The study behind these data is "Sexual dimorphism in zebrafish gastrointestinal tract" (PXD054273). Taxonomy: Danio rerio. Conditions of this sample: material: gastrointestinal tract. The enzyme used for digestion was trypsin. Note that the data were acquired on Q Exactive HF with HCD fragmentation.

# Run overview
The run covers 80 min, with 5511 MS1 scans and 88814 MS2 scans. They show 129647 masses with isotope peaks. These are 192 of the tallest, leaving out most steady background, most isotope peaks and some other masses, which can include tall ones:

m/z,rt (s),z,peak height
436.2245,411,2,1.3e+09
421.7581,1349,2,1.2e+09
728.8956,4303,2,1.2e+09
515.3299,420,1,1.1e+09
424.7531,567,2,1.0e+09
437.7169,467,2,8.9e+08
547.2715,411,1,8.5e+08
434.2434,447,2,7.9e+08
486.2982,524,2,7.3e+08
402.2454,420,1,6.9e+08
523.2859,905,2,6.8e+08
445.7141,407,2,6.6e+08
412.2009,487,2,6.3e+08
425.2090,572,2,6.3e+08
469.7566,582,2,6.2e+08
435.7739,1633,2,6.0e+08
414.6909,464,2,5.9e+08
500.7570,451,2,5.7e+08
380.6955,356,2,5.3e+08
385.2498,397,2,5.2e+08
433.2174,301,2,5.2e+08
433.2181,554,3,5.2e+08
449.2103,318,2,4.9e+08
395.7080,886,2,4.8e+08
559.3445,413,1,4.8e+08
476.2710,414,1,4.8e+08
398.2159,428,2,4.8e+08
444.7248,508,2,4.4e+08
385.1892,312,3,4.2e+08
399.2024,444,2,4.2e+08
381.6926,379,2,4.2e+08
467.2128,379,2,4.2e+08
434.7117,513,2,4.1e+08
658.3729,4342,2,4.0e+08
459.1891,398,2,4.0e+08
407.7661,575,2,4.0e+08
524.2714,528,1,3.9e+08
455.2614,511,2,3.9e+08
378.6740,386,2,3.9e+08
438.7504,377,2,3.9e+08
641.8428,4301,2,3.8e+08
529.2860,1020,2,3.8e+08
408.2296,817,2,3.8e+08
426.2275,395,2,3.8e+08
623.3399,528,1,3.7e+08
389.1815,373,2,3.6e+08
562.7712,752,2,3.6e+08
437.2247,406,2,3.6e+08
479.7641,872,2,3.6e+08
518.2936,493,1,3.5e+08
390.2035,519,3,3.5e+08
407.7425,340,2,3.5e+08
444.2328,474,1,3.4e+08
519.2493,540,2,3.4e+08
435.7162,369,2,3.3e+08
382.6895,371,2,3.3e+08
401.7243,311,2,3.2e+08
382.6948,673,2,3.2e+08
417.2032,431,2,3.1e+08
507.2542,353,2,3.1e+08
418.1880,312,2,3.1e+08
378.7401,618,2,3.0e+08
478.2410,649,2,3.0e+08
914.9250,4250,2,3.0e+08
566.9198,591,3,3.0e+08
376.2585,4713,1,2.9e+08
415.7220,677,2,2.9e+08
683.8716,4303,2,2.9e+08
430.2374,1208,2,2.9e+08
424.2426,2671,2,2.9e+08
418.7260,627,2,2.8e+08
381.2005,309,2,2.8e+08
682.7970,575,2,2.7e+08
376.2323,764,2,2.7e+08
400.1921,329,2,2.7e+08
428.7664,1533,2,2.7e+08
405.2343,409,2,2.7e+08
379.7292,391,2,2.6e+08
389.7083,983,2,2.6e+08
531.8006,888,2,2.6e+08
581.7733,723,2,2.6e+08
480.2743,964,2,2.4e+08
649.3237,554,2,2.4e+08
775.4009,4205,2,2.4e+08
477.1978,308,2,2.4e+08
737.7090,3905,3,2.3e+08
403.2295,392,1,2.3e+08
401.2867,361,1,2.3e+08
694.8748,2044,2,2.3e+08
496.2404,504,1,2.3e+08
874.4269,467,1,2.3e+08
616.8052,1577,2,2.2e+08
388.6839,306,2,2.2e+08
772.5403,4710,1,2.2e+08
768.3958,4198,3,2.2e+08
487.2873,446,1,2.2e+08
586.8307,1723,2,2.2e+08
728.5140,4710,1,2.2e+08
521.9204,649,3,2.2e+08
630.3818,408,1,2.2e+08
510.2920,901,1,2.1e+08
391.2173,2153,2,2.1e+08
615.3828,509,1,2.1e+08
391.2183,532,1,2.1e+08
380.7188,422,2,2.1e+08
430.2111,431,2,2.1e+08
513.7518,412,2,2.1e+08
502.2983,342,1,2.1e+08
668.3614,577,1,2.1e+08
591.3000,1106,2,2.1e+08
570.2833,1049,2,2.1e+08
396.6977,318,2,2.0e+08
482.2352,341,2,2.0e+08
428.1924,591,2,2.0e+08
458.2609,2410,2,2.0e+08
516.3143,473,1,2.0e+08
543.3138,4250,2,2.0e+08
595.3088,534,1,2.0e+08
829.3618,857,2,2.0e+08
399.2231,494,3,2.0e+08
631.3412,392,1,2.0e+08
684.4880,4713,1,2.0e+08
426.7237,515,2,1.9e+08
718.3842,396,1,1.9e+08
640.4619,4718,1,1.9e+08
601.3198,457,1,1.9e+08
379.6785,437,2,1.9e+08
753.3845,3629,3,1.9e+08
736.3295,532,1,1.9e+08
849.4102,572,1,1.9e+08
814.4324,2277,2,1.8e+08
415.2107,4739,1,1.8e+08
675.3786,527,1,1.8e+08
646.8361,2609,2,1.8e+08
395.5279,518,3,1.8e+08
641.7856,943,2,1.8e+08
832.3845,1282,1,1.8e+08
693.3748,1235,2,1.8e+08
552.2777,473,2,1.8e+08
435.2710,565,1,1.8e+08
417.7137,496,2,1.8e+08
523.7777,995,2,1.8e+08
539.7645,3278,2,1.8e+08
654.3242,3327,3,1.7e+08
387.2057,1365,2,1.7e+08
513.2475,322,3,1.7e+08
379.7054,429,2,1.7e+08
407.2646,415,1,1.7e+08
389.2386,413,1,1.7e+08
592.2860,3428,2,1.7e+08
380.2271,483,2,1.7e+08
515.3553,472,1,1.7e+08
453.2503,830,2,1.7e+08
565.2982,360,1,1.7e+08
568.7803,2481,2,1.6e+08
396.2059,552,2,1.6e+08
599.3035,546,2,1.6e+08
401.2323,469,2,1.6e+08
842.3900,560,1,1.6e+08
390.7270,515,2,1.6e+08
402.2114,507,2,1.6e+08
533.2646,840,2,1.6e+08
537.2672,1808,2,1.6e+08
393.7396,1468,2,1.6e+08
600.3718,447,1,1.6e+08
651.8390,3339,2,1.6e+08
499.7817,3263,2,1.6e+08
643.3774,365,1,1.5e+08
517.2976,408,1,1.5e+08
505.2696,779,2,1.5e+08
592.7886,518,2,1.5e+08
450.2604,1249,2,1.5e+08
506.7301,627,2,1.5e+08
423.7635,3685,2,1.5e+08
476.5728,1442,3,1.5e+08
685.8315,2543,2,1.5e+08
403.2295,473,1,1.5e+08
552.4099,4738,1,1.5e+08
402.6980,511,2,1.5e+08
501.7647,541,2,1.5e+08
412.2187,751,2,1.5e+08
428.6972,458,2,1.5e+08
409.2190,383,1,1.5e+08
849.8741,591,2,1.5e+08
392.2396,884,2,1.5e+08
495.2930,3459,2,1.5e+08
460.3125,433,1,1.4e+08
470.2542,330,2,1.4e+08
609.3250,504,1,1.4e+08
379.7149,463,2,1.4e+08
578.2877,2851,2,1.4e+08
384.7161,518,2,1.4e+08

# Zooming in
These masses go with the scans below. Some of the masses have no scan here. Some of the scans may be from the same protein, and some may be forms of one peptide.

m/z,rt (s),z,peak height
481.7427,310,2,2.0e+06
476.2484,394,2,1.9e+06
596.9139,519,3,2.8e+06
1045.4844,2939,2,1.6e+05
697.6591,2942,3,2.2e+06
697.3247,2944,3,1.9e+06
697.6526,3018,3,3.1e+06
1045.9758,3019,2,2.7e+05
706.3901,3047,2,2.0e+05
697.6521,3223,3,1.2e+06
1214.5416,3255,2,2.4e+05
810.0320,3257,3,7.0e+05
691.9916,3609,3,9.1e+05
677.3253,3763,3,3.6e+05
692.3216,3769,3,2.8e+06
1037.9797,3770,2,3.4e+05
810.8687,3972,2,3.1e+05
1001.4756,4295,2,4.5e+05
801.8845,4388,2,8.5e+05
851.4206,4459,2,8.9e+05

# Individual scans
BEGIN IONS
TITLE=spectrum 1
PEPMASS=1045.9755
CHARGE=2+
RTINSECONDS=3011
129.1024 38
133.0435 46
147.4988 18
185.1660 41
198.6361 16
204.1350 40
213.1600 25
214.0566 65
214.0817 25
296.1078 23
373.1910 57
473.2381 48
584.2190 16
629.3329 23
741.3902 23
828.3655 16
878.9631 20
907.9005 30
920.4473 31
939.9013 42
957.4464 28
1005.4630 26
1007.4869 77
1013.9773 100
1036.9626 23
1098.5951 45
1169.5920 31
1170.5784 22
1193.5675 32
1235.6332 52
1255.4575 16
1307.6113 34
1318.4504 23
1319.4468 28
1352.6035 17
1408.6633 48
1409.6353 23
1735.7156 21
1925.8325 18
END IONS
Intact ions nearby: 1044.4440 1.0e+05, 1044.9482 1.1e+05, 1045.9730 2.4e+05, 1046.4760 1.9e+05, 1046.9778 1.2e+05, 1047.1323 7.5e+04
Match: LVC[Carbamidomethyl]YM[Oxidation]TNWSQYRPGN[Deamidated]GK, highly likely, 95%
Ions assigned: [(1013.9773, "p-CH4SO++"), (1007.4869, "y9"), (373.1910, "b3"), (473.2381, "y5"), (1408.6633, "y12"), (133.0435, "immonium C(cam)"), (939.9013, "y15++"), (185.1660, "a2"), (204.1350, "y2"), (129.1024, "y1-H2O"), (1307.6113, "y11"), (1193.5675, "y10"), (920.4473, "y8"), (907.9005, "y15-CH4SO++"), (213.1600, "b2"), (1036.9626, "p-H2O++"), (629.3329, "y6")]

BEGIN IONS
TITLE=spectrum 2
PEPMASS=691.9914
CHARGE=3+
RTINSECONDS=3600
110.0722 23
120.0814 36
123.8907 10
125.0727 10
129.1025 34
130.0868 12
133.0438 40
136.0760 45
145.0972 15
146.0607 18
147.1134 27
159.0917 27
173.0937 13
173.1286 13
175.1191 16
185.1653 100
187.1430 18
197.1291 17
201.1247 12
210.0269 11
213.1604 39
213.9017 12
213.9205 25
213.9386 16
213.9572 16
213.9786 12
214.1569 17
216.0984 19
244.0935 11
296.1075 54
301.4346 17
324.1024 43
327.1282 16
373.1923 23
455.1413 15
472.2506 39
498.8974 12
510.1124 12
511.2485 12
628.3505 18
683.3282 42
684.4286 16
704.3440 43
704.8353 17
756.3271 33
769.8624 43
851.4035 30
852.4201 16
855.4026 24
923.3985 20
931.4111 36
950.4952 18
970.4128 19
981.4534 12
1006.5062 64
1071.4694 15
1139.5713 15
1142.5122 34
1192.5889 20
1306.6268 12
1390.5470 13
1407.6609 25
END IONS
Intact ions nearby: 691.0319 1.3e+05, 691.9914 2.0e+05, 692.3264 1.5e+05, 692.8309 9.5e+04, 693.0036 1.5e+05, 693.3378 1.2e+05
Relative to scan 1, the neutral mass is about 16.98 Da lighter. Recurring here: scan 1's b2 and b3. Moved by the same mass, divided by the ion's charge: that scan's y15++ to 931.4111.
Match: LVC[Carbamidomethyl]YMTNWSQYRPGNGK, almost certain, 99%
Ions assigned: [(185.1653, "a2"), (1006.5062, "y9"), (296.1075, "int(C[Carbamidomethyl]Y-CO)"), (136.0760, "immonium Y"), (704.3440, "y12++"), (769.8624, "y13++"), (324.1024, "int(C[Carbamidomethyl]Y)"), (133.0438, "immonium C(cam)"), (472.2506, "y5"), (213.1604, "b2"), (931.4111, "y15++"), (129.1025, "y1-H2O"), (851.4035, "y14++"), (159.0917, "immonium W"), (147.1134, "y1"), (1407.6609, "y12"), (373.1923, "b3"), (1192.5889, "y10"), (216.0984, "int(TN)"), (628.3505, "y6"), (455.1413, "int(C[Carbamidomethyl]YM)"), (1306.6268, "y11"), (130.0868, "y1-NH3")]

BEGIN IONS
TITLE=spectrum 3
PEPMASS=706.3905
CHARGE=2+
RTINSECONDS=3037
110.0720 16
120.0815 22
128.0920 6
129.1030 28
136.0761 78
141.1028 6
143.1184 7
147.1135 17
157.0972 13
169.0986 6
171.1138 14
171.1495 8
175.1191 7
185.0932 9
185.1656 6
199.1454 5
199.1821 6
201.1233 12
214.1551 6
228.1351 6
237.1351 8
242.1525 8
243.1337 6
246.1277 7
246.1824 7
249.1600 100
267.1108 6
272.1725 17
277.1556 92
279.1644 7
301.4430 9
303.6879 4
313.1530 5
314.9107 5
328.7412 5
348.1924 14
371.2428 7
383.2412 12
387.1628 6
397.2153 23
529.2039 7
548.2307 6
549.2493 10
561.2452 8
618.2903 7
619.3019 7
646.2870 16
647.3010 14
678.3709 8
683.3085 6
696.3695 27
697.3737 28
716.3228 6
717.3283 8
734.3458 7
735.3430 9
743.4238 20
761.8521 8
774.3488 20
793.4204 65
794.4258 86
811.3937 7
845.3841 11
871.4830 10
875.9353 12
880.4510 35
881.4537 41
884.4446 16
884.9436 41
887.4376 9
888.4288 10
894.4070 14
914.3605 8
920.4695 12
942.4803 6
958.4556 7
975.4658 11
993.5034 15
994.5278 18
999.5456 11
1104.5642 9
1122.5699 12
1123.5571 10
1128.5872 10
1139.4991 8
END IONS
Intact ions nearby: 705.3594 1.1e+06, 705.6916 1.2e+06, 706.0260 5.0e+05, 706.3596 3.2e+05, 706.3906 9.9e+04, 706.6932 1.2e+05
Match: VALEQQGALMVPR, highly likely, 90%
Ions assigned: [(743.4238, "y7"), (272.1725, "y2"), (171.1138, "b2"), (999.5456, "y9"), (871.4830, "y8"), (1128.5872, "y10"), (143.1184, "a2"), (371.2428, "y3"), (175.1191, "y1")]
Apparently also in the isolation window: YLAPNGYGGVQISPPSEHVK [z=3] - y1 147.1135, y2 246.1824, b2 277.1556, b3 348.1924, y3 383.2412, y6 696.3695, y7 793.4204, y8 880.4510

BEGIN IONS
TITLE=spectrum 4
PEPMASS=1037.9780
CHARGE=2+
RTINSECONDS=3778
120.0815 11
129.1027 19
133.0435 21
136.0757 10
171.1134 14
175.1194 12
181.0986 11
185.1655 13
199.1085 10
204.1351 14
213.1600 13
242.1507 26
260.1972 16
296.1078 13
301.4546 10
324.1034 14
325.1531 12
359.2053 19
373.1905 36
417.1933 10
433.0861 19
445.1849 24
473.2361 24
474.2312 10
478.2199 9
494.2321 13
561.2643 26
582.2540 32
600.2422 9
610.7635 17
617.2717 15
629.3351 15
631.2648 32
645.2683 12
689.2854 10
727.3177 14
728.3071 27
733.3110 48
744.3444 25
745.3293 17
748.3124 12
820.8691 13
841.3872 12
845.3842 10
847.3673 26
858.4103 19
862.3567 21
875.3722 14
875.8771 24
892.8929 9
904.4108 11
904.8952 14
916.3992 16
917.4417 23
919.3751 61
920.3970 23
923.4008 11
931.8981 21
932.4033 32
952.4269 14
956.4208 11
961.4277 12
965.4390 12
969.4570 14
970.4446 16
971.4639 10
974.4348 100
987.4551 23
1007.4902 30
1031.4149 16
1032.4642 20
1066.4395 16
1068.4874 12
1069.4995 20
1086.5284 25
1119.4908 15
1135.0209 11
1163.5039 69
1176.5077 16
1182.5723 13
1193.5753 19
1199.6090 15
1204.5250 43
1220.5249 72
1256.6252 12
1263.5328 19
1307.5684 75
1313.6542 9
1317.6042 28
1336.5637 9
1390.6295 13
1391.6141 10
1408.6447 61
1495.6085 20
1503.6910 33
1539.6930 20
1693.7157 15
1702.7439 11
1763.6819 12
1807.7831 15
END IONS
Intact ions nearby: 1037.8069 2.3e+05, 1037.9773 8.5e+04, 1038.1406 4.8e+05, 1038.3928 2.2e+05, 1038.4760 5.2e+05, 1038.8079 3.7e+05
Against scan 2, the neutral mass is about 0.99 Da heavier. Shared peaks include that scan's b2 and b3. Moved by the same mass: scan 2's y5 to 473.2361, y6 to 629.3351, y9 to 1007.4902, y10 to 1193.5753, y12 to 1408.6447.
Match: LVC[Carbamidomethyl]YMTNWSQYRPGN[Deamidated]GK, more likely than not, 70%
Ions assigned: [(1408.6447, "y12"), (373.1905, "b3"), (932.4033, "y15++ iso1"), (1007.4902, "y9"), (473.2361, "y5"), (133.0435, "immonium C(cam)"), (931.8981, "y15++"), (1539.6930, "y13"), (129.1027, "y1-H2O"), (1193.5753, "y10"), (629.3351, "y6"), (204.1351, "y2"), (213.1600, "b2"), (185.1655, "a2"), (1390.6295, "y12-H2O"), (841.3872, "b13-H2O++"), (923.4008, "y15-NH3++"), (956.4208, "b16-NH3++"), (1702.7439, "y14"), (1391.6141, "y12-NH3"), (136.0757, "immonium Y")]

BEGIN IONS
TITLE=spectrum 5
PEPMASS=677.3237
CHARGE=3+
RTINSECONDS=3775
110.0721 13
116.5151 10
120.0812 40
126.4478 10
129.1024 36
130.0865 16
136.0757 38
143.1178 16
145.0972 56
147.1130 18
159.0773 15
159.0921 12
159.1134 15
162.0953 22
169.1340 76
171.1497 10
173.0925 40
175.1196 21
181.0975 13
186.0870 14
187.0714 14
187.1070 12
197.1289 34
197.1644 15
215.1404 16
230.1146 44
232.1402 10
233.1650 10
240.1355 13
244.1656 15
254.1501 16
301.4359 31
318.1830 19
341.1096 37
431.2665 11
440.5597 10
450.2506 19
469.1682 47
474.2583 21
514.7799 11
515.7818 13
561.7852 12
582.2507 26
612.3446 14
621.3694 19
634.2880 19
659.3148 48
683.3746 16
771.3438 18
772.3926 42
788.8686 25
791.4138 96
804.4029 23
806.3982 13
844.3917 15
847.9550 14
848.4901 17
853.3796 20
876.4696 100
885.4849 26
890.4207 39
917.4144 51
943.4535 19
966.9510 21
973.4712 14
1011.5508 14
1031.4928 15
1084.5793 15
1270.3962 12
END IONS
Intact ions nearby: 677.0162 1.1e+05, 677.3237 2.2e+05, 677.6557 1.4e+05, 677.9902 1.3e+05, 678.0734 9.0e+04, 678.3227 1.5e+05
Match: PVGAEGSIC[Carbamidomethyl]QLFHC[Carbamidomethyl]PTEK, almost certain, 99%
Ions assigned: [(169.1340, "a2"), (917.4144, "y16++"), (120.0812, "immonium F"), (129.1024, "y1-H2O"), (197.1289, "b2"), (788.8686, "y13++"), (474.2583, "y4"), (966.9510, "y17++"), (853.3796, "y14++"), (634.2880, "y5"), (147.1130, "y1"), (771.3438, "y6"), (130.0865, "y1-NH3"), (254.1501, "b3"), (1031.4928, "y8"), (844.3917, "y14-H2O++"), (110.0721, "immonium H")]

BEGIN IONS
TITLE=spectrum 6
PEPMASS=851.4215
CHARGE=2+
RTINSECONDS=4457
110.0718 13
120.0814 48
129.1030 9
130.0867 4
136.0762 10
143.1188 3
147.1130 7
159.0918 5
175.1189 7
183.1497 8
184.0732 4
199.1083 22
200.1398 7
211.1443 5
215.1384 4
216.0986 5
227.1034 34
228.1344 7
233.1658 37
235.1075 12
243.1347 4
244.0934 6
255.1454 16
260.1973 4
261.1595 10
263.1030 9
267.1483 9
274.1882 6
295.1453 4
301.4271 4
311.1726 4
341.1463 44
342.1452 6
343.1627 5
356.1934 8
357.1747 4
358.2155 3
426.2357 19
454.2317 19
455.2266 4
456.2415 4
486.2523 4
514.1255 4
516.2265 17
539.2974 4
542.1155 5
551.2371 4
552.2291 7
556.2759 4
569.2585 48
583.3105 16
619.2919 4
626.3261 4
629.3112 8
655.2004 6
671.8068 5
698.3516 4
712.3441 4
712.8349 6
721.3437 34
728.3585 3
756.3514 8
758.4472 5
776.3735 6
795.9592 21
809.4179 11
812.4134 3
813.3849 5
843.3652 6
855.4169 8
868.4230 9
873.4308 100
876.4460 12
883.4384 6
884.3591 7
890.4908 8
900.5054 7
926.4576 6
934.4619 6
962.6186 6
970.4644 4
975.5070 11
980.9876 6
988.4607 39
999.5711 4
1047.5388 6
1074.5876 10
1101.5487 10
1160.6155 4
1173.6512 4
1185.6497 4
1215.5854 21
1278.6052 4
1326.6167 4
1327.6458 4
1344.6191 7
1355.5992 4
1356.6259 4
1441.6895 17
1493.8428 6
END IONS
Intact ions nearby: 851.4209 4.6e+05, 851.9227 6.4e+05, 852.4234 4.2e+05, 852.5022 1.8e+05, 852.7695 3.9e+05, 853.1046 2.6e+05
Match: FLPENIDPFLC[Carbamidomethyl]THV, almost certain, 99%
Ions assigned: [(873.4308, "y7"), (120.0814, "immonium F"), (569.2585, "int(PENID)"), (341.1463, "int(PEN)"), (988.4607, "y8"), (233.1658, "a2"), (227.1034, "int(PE)"), (721.3437, "y12++"), (199.1083, "int(PE-CO)"), (1215.5854, "y10"), (454.2317, "int(LPEN)"), (516.2265, "y4"), (1441.6895, "y12"), (255.1454, "y2"), (110.0718, "immonium H"), (261.1595, "b2"), (1101.5487, "y9"), (356.1934, "y3"), (855.4169, "y7-H2O"), (183.1497, "int(LP-CO)"), (756.3514, "int(PFLC[Carbamidomethyl]TH)"), (629.3112, "y5"), (228.1344, "int(NI)"), (1344.6191, "y11"), (200.1398, "int(NI-CO)"), (712.8349, "y12-NH3++"), (926.4576, "b8"), (244.0934, "int(EN)"), (776.3735, "y6"), (216.0986, "int(EN-CO)"), (211.1443, "int(LP)"), (343.1627, "int(NID)"), (1326.6167, "y11-H2O"), (970.4644, "y8-H2O"), (357.1747, "int(ENI)"), (712.3441, "y12-H2O++"), (619.2919, "int(PFLC[Carbamidomethyl]T)"), (358.2155, "b3")]

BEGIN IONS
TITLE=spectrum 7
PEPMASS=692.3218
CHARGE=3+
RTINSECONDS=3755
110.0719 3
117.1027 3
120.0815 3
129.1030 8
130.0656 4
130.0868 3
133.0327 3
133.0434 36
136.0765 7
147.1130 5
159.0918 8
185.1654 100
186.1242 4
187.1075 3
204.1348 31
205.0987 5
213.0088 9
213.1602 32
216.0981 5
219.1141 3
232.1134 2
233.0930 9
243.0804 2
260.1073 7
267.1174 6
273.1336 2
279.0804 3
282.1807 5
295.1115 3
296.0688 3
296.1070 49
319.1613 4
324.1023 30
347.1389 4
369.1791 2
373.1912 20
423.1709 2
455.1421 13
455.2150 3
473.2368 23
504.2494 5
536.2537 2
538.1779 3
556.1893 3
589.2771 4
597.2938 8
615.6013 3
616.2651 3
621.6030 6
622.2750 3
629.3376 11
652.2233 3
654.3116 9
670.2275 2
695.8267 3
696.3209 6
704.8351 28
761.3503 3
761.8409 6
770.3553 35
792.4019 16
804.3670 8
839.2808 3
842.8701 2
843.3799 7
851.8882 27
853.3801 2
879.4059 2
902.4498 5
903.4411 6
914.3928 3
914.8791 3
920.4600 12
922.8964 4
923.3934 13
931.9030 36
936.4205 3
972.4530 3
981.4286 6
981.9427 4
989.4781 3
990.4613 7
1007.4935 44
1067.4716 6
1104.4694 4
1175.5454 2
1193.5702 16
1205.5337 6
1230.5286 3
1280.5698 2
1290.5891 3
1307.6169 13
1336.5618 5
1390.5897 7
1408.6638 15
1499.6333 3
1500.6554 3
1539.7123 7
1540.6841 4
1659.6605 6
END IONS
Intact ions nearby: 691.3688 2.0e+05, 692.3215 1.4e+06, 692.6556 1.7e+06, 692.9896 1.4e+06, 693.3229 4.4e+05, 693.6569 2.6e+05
Compared with scan 2, this peptide measures about 0.99 Da heavier. Shared peaks include scan 2's b2, b3 and y1. Shifted by that mass: that scan's y5 to 473.2368, y6 to 629.3376, y9 to 1007.4935, y10 to 1193.5702, y11 to 1307.6169.
Match: LVC[Carbamidomethyl]YMTNWSQYRPGN[Deamidated]GK, almost certain, 99%
Ions assigned: [(185.1654, "a2"), (296.1070, "int(C[Carbamidomethyl]Y-CO)"), (1007.4935, "y9"), (931.9030, "y15++"), (133.0434, "immonium C(cam)"), (770.3553, "y13++"), (213.1602, "b2"), (204.1348, "y2"), (324.1023, "int(C[Carbamidomethyl]Y)"), (704.8351, "y12++"), (851.8882, "y14++"), (473.2368, "y5"), (373.1912, "b3"), (1193.5702, "y10"), (792.4019, "y7"), (1408.6638, "y12"), (1307.6169, "y11"), (455.1421, "int(C[Carbamidomethyl]YM)"), (923.3934, "y15-NH3++"), (920.4600, "y8"), (629.3376, "y6"), (654.3116, "y11++"), (159.0918, "immonium W"), (129.1030, "y1-H2O"), (597.2938, "y10++"), (990.4613, "y9-NH3"), (843.3799, "y14-NH3++"), (1539.7123, "y13"), (260.1073, "int(VC[Carbamidomethyl])"), (136.0765, "immonium Y"), (696.3209, "y12-NH3++"), (267.1174, "int(YM-CO)"), (903.4411, "y8-NH3"), (761.8409, "y13-NH3++"), (981.4286, "y16++"), (621.6030, "y15+++"), (147.1130, "y1"), (216.0981, "int(TN)"), (504.2494, "y9++"), (319.1613, "y3"), (347.1389, "int(MTN)"), (186.1242, "y2-H2O"), (922.8964, "y15-H2O++"), (989.4781, "y9-H2O"), (130.0868, "y1-NH3"), (1290.5891, "y11-NH3"), (936.4205, "b15++"), (761.3503, "y13-H2O++"), (295.1115, "int(YM)"), (187.1075, "y2-NH3"), (695.8267, "y12-H2O++"), (556.1893, "int(C[Carbamidomethyl]YMT)"), (423.1709, "int(VC[Carbamidomethyl]Y)"), (536.2537, "b4"), (232.1134, "int(VC[Carbamidomethyl]-CO)")]

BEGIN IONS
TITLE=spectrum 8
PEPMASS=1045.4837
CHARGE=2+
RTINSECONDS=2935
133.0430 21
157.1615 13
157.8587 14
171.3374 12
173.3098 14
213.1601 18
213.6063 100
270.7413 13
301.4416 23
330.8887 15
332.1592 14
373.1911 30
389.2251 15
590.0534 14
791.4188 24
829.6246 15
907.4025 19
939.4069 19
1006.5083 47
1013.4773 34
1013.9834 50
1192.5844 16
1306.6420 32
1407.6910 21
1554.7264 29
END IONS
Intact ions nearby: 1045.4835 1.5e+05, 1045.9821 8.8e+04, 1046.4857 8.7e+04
Compared with scan 1, the neutral mass is about 0.98 Da lighter. Shared peaks include scan 1's b2 and b3. Moved by the same mass, divided by the ion's charge: that scan's y9 to 1006.5083, y10 to 1192.5844, y11 to 1306.6420, y12 to 1407.6910, y15++ to 939.4069.
Match: LVC[Carbamidomethyl]YM[Oxidation]TNWSQYRPGNGK, almost certain, 99%
Ions assigned: [(1006.5083, "y9"), (1306.6420, "y11"), (373.1911, "b3"), (1554.7264, "y13"), (791.4188, "y7"), (133.0430, "immonium C(cam)"), (1407.6910, "y12"), (939.4069, "y15++"), (213.1601, "b2"), (1192.5844, "y10")]

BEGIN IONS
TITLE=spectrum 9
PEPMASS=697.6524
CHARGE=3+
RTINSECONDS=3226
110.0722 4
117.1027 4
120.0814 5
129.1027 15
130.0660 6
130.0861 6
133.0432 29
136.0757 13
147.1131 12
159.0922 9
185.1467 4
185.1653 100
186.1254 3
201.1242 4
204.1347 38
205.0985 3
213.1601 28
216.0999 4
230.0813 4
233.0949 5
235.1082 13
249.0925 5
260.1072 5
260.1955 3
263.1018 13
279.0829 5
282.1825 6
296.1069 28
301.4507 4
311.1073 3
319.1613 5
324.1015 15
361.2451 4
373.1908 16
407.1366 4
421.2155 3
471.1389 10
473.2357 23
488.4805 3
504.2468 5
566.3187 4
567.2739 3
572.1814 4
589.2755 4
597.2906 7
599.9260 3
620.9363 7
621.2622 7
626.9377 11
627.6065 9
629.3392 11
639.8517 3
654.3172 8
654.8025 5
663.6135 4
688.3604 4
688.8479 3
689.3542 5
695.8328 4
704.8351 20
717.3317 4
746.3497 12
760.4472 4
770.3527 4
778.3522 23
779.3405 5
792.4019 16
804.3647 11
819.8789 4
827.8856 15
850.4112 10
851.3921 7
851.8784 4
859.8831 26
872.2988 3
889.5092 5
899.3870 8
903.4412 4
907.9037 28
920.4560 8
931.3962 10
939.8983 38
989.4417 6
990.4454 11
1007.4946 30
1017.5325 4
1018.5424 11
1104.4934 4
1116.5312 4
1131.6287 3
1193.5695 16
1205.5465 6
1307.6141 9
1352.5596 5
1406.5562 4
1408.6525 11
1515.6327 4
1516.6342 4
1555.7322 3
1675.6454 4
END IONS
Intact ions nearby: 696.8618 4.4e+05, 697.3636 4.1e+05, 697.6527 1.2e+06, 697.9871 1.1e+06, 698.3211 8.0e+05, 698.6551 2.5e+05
Same neutral mass as scan 1, at another charge, but 4 min later. The peaks in common include scan 1's y5, y6, y8, y9, y10, y11, y12 and y15++.
Match: LVC[Carbamidomethyl]YM[Oxidation]TNWSQYRPGN[Deamidated]GK, almost certain, 99%
Ions assigned: [(185.1653, "a2"), (204.1347, "y2"), (939.8983, "y15++"), (1007.4946, "y9"), (133.0432, "immonium C(cam)"), (296.1069, "int(C[Carbamidomethyl]Y-CO)"), (907.9037, "y15-CH4SO++"), (213.1601, "b2"), (859.8831, "y14++"), (778.3522, "y13++"), (473.2357, "y5"), (704.8351, "y12++"), (792.4019, "y7"), (1193.5695, "y10"), (373.1908, "b3"), (129.1027, "y1-H2O"), (324.1015, "int(C[Carbamidomethyl]Y)"), (827.8856, "y14-CH4SO++"), (136.0757, "immonium Y"), (147.1131, "y1"), (746.3497, "y13-CH4SO++"), (626.9377, "y15+++"), (629.3392, "y6"), (1408.6525, "y12"), (471.1389, "int(C[Carbamidomethyl]YM[Oxidation])"), (1307.6141, "y11"), (159.0922, "immonium W"), (920.4560, "y8"), (654.3172, "y11++"), (597.2906, "y10++"), (130.0861, "y1-NH3"), (989.4417, "y16++"), (260.1072, "int(VC[Carbamidomethyl])"), (504.2468, "y9++"), (319.1613, "y3"), (249.0925, "int(M[Oxidation]T)"), (695.8328, "y12-H2O++"), (216.0999, "int(TN)"), (572.1814, "int(C[Carbamidomethyl]YM[Oxidation]T)"), (903.4412, "y8-NH3"), (311.1073, "int(YM[Oxidation])"), (186.1254, "y2-H2O")]

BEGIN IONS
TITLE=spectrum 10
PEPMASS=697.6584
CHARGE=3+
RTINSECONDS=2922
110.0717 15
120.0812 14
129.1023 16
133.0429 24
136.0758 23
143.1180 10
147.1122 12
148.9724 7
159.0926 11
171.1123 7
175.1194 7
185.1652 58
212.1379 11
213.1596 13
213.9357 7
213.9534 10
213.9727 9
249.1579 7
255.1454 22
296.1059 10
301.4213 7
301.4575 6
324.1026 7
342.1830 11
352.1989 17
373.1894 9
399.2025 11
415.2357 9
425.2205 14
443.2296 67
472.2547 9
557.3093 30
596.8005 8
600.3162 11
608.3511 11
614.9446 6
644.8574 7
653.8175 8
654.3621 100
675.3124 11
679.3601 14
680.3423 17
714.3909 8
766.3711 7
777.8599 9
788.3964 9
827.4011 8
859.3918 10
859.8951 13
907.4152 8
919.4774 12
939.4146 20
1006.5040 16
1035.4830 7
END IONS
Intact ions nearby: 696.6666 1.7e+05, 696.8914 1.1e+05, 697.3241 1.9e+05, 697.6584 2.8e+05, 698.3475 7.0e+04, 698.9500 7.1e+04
Match: LVC[Carbamidomethyl]YM[Oxidation]TNWSQYRPGNGK as its M+1 isotope, almost certain, 98%
Ions assigned: [(185.1652, "a2"), (133.0429, "immonium C(cam)"), (136.0758, "immonium Y"), (939.4146, "y15++"), (129.1023, "y1-H2O"), (1006.5040, "y9"), (213.1596, "b2"), (859.8951, "y14++ iso1"), (919.4774, "y8"), (147.1122, "y1"), (159.0926, "immonium W"), (859.3918, "y14++"), (373.1894, "b3"), (472.2547, "y5"), (777.8599, "y13++"), (653.8175, "y11++"), (596.8005, "y10++")]

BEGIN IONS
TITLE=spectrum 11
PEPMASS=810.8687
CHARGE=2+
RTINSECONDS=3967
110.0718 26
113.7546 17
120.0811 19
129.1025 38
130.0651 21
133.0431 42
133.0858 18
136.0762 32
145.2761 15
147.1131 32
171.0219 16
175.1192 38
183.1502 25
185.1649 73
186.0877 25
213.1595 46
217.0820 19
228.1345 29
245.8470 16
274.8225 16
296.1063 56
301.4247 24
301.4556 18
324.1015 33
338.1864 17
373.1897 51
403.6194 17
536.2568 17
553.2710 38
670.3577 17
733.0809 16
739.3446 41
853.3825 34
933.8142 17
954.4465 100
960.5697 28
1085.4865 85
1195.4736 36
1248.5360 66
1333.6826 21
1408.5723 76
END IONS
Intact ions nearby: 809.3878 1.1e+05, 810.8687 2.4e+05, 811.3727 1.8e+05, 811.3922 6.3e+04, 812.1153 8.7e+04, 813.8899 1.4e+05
Against scan 2, this peptide measures about 453.23 Da lighter. Shared peaks include that scan's b2 and b3. Moved by the same mass: scan 2's y6 to 175.1192 (y1 here), y9 to 553.2710 (y4 here), y10 to 739.3446 (y5 here), y11 to 853.3825 (y6 here), y12 to 954.4465 (y7 here).
Match: LVC[Carbamidomethyl]YMTNWSQYR, almost certain, 99%
Ions assigned: [(954.4465, "y7"), (1085.4865, "y8"), (1408.5723, "y10"), (185.1649, "a2"), (1248.5360, "y9"), (296.1063, "int(C[Carbamidomethyl]Y-CO)"), (373.1897, "b3"), (213.1595, "b2"), (133.0431, "immonium C(cam)"), (739.3446, "y5"), (553.2710, "y4"), (175.1192, "y1"), (853.3825, "y6"), (324.1015, "int(C[Carbamidomethyl]Y)"), (136.0762, "immonium Y"), (536.2568, "b4"), (338.1864, "y2")]

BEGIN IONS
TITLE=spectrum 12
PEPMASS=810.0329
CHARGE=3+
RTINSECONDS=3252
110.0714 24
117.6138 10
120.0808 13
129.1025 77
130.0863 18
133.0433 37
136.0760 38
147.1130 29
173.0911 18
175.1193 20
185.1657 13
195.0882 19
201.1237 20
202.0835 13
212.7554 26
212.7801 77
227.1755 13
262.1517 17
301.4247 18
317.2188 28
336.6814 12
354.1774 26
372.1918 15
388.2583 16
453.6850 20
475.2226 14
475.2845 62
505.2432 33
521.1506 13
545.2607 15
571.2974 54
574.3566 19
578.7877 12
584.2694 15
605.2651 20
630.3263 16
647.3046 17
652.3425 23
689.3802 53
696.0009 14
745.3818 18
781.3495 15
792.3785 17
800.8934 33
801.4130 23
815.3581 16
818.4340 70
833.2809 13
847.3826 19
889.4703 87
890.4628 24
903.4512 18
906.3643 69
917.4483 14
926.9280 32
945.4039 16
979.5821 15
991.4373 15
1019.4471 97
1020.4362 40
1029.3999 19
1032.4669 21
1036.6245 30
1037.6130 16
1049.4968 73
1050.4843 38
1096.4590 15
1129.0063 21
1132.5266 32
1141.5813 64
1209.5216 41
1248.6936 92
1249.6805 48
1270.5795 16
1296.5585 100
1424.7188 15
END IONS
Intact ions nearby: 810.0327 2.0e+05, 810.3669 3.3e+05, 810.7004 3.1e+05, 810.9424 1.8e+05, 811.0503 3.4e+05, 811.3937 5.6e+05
Match: ATNSEKDC[Carbamidomethyl]ILSC[Carbamidomethyl]C[Carbamidomethyl]AEDVSAGLK, almost certain, 99%
Ions assigned: [(1296.5585, "y12"), (1019.4471, "b9"), (889.4703, "y9"), (129.1025, "y1-H2O"), (1049.4968, "y10"), (818.4340, "y8"), (906.3643, "b8"), (475.2845, "y5"), (689.3802, "y7"), (1209.5216, "y11"), (133.0433, "immonium C(cam)"), (1132.5266, "b10"), (147.1130, "y1"), (317.2188, "y3"), (1032.4669, "y10-NH3"), (605.2651, "y11++"), (453.6850, "b8++"), (574.3566, "y6"), (173.0911, "b2"), (130.0863, "y1-NH3"), (388.2583, "y4"), (521.1506, "int(C[Carbamidomethyl]C[Carbamidomethyl]AE)"), (336.6814, "y7-NH3++")]

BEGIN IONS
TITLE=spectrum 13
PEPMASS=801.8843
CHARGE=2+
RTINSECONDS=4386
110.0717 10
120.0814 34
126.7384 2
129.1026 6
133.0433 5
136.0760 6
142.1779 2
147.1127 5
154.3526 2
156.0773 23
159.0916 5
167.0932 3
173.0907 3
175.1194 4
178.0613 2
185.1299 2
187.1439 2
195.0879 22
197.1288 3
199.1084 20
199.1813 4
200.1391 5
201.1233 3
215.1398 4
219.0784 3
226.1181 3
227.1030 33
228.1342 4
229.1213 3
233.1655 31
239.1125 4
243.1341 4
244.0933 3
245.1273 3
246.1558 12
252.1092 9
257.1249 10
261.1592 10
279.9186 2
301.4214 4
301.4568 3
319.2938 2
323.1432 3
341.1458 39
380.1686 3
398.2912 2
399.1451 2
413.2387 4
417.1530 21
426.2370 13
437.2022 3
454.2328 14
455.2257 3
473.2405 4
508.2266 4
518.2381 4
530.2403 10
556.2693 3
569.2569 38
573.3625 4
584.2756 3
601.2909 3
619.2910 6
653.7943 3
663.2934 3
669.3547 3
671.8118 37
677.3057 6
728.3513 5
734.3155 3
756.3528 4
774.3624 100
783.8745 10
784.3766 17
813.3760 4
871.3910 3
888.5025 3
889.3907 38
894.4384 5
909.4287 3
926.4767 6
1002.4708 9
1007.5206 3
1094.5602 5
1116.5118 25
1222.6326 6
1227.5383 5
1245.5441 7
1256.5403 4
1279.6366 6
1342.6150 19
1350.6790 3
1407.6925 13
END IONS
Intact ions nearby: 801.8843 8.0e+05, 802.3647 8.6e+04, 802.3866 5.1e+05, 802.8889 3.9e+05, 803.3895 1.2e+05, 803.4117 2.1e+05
Compared with scan 6, this peptide measures about 99.07 Da lighter. Recurring here: scan 6's b2 and b8. Shifted by that mass: that scan's y3 to 257.1249 (y2 here), y4 to 417.1530 (y3 here), y5 to 530.2403 (y4 here), y6 to 677.3057 (y5 here), y7 to 774.3624 (y6 here).
Match: FLPENIDPFLC[Carbamidomethyl]TH, almost certain, 99%
Ions assigned: [(774.3624, "y6"), (341.1458, "int(PEN)"), (889.3907, "y7"), (569.2569, "int(PENID)"), (671.8118, "y11++"), (120.0814, "immonium F"), (227.1030, "int(PE)"), (233.1655, "a2"), (1116.5118, "y9"), (156.0773, "y1"), (417.1530, "y3"), (199.1084, "int(PE-CO)"), (1342.6150, "y11"), (454.2328, "int(LPEN)"), (110.0717, "immonium H"), (530.2403, "y4"), (261.1592, "b2"), (257.1249, "y2"), (1002.4708, "y8"), (1245.5441, "y10"), (619.2910, "int(PFLC[Carbamidomethyl]T)"), (677.3057, "y5"), (926.4767, "b8"), (133.0433, "immonium C(cam)"), (200.1391, "int(NI-CO)"), (728.3513, "y12++"), (1227.5383, "y10-H2O"), (756.3528, "y6-H2O"), (239.1125, "y2-H2O"), (473.2405, "int(IDPF)"), (228.1342, "int(NI)"), (245.1273, "int(PF)"), (871.3910, "y7-H2O"), (663.2934, "y11-NH3++"), (909.4287, "b8-NH3"), (584.2756, "b5-NH3"), (601.2909, "b5"), (244.0933, "int(EN)"), (399.1451, "y3-H2O")]

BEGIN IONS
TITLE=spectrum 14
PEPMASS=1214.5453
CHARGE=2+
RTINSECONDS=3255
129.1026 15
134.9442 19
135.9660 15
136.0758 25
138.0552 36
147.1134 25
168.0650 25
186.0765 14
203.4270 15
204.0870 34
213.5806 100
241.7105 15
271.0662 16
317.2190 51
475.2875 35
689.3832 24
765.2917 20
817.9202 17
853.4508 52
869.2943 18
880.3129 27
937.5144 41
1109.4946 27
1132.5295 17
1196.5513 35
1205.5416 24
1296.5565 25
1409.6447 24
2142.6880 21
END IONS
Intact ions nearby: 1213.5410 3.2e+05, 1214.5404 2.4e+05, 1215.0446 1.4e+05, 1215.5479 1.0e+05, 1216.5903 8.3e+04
The same neutral mass as scan 12, in a different charge state and at about the same time. Recurring here: scan 12's b10, y1, y3, y5, y7 and y12.
Match: ATNSEKDC[Carbamidomethyl]ILSC[Carbamidomethyl]C[Carbamidomethyl]AEDVSAGLK, highly likely, 90%
Ions assigned: [(317.2190, "y3"), (475.2875, "y5"), (147.1134, "y1"), (1296.5565, "y12"), (1205.5416, "p-H2O++"), (689.3832, "y7"), (1409.6447, "y13"), (1132.5295, "b10"), (129.1026, "y1-H2O")]

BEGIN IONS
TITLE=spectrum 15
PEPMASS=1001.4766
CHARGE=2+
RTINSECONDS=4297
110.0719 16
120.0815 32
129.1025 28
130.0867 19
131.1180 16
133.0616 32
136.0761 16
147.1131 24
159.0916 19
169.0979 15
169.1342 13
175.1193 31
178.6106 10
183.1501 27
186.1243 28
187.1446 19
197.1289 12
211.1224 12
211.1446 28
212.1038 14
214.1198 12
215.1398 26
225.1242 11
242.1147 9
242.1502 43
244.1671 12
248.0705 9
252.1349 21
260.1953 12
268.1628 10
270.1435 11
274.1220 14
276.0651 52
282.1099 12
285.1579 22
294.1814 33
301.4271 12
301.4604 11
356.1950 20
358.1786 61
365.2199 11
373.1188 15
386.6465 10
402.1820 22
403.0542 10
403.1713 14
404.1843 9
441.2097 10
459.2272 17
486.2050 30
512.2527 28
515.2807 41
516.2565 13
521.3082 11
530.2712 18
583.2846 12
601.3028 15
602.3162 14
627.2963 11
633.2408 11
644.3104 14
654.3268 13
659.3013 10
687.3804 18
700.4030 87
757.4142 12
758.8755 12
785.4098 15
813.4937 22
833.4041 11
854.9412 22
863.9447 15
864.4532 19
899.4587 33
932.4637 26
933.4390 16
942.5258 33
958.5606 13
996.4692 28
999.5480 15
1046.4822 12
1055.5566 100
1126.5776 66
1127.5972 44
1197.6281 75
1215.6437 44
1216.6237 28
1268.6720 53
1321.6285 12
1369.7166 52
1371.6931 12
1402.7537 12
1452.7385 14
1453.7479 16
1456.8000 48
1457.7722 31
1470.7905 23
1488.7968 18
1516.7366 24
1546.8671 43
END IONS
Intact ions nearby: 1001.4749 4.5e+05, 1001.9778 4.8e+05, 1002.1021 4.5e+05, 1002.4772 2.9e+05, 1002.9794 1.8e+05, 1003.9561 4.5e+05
Match: DC[Carbamidomethyl]PLM[Oxidation]TAAAGVNTYNIFK, almost certain, 99%
Ions assigned: [(1055.5566, "y9"), (1197.6281, "y11"), (1126.5776, "y10"), (358.1786, "int(PLM[Oxidation])"), (1268.6720, "y12"), (276.0651, "b2"), (1369.7166, "y13"), (899.4587, "y7"), (294.1814, "y2"), (120.0815, "immonium F"), (486.2050, "b4"), (129.1025, "y1-H2O"), (147.1131, "y1"), (1516.7366, "y14"), (854.9412, "y16-H2O++"), (130.0867, "y1-NH3"), (864.4532, "y16++ iso1"), (459.2272, "int(PLM[Oxidation]T)"), (136.0761, "immonium Y"), (373.1188, "b3"), (863.9447, "y16++"), (601.3028, "int(PLM[Oxidation]TAA)"), (785.4098, "y6"), (214.1198, "int(AAA)"), (758.8755, "y14++"), (633.2408, "b5"), (521.3082, "y4"), (248.0705, "a2")]

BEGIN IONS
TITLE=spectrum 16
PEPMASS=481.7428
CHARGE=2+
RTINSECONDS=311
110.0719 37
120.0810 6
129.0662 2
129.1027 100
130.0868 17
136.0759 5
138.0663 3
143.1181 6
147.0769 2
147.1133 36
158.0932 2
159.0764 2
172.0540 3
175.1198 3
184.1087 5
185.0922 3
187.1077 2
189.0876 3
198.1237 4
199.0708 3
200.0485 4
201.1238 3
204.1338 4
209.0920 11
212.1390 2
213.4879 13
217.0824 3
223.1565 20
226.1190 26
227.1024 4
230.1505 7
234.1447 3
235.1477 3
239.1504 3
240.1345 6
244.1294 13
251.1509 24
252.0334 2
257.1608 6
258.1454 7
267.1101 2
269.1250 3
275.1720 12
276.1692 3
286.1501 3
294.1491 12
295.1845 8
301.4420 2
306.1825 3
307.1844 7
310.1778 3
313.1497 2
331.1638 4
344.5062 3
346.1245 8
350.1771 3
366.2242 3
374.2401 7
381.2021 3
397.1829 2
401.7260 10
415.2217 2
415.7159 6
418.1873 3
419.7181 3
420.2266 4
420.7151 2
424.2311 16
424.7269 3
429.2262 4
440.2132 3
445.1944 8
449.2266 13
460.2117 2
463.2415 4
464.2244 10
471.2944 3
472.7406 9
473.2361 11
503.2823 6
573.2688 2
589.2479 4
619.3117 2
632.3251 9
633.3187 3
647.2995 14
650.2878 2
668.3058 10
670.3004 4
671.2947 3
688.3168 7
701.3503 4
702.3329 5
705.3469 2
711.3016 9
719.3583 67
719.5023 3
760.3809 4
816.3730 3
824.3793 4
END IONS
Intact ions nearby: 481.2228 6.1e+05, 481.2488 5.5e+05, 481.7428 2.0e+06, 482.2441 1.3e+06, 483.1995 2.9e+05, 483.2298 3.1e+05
Match: DKSEDLQK, almost certain, 99%
Ions assigned: [(129.1027, "y1-H2O"), (719.3583, "y6"), (147.1133, "y1"), (226.1190, "b2-H2O"), (130.0868, "y1-NH3"), (424.2311, "y7++"), (244.1294, "b2"), (275.1720, "y2"), (473.2361, "p-NH3++"), (632.3251, "y5"), (472.7406, "p-H2O++"), (445.1944, "int(SEDL)"), (688.3168, "b6"), (258.1454, "y2-NH3"), (257.1608, "y2-H2O"), (415.7159, "y7-NH3++"), (503.2823, "y4"), (702.3329, "y6-NH3"), (227.1024, "b2-NH3"), (670.3004, "b6-H2O"), (701.3503, "y6-H2O"), (331.1638, "b3"), (671.2947, "b6-NH3"), (816.3730, "b7"), (415.2217, "y7-H2O++"), (313.1497, "b3-H2O")]

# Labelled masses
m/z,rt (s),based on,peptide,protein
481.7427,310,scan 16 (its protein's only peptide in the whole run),DKSEDLQK,ro60 (rests on one peptide)
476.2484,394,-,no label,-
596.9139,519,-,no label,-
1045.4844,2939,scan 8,LVC[Carbamidomethyl]YM[Oxidation]TNWSQYRPGNGK,chia.1
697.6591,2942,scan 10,LVC[Carbamidomethyl]YM[Oxidation]TNWSQYRPGNGK as its M+1 isotope,chia.1
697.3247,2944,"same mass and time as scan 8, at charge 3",LVC[Carbamidomethyl]YM[Oxidation]TNWSQYRPGNGK,chia.1
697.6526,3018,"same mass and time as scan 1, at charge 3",LVC[Carbamidomethyl]YM[Oxidation]TNWSQYRPGN[Deamidated]GK,chia.1
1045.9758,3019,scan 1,LVC[Carbamidomethyl]YM[Oxidation]TNWSQYRPGN[Deamidated]GK,chia.1
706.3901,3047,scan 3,VALEQQGALMVPR,mansc1
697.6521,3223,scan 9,LVC[Carbamidomethyl]YM[Oxidation]TNWSQYRPGN[Deamidated]GK,chia.1
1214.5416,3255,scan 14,ATNSEKDC[Carbamidomethyl]ILSC[Carbamidomethyl]C[Carbamidomethyl]AEDVSAGLK,mansc1
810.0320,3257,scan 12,ATNSEKDC[Carbamidomethyl]ILSC[Carbamidomethyl]C[Carbamidomethyl]AEDVSAGLK,mansc1
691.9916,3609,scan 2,LVC[Carbamidomethyl]YMTNWSQYRPGNGK,chia.1
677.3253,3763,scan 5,PVGAEGSIC[Carbamidomethyl]QLFHC[Carbamidomethyl]PTEK,mansc1
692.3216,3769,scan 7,LVC[Carbamidomethyl]YMTNWSQYRPGN[Deamidated]GK,chia.1
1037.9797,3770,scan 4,LVC[Carbamidomethyl]YMTNWSQYRPGN[Deamidated]GK (uncertain),"chia.1, if the peptide is right"
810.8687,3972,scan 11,LVC[Carbamidomethyl]YMTNWSQYR,chia.1
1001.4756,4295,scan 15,DC[Carbamidomethyl]PLM[Oxidation]TAAAGVNTYNIFK,mansc1
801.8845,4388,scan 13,FLPENIDPFLC[Carbamidomethyl]TH,chia.1
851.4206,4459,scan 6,FLPENIDPFLC[Carbamidomethyl]THV,chia.1

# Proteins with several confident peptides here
- Scans 1, 2, 6, 7, 8, 9, 10, 11 and 13: 4 peptides of chitinase (chia.1, Q7ZVF1). These scans cover residues 24-54 of its 455 residues. Scan 4 may belong here too.
- Scans 3, 5, 12, 14 and 15: 4 peptides of MANSC domain-containing protein 1 isoform X1 (mansc1, A0A8M2BGF9). These scans cover residues 42-76 and 84-119 of its 451 residues.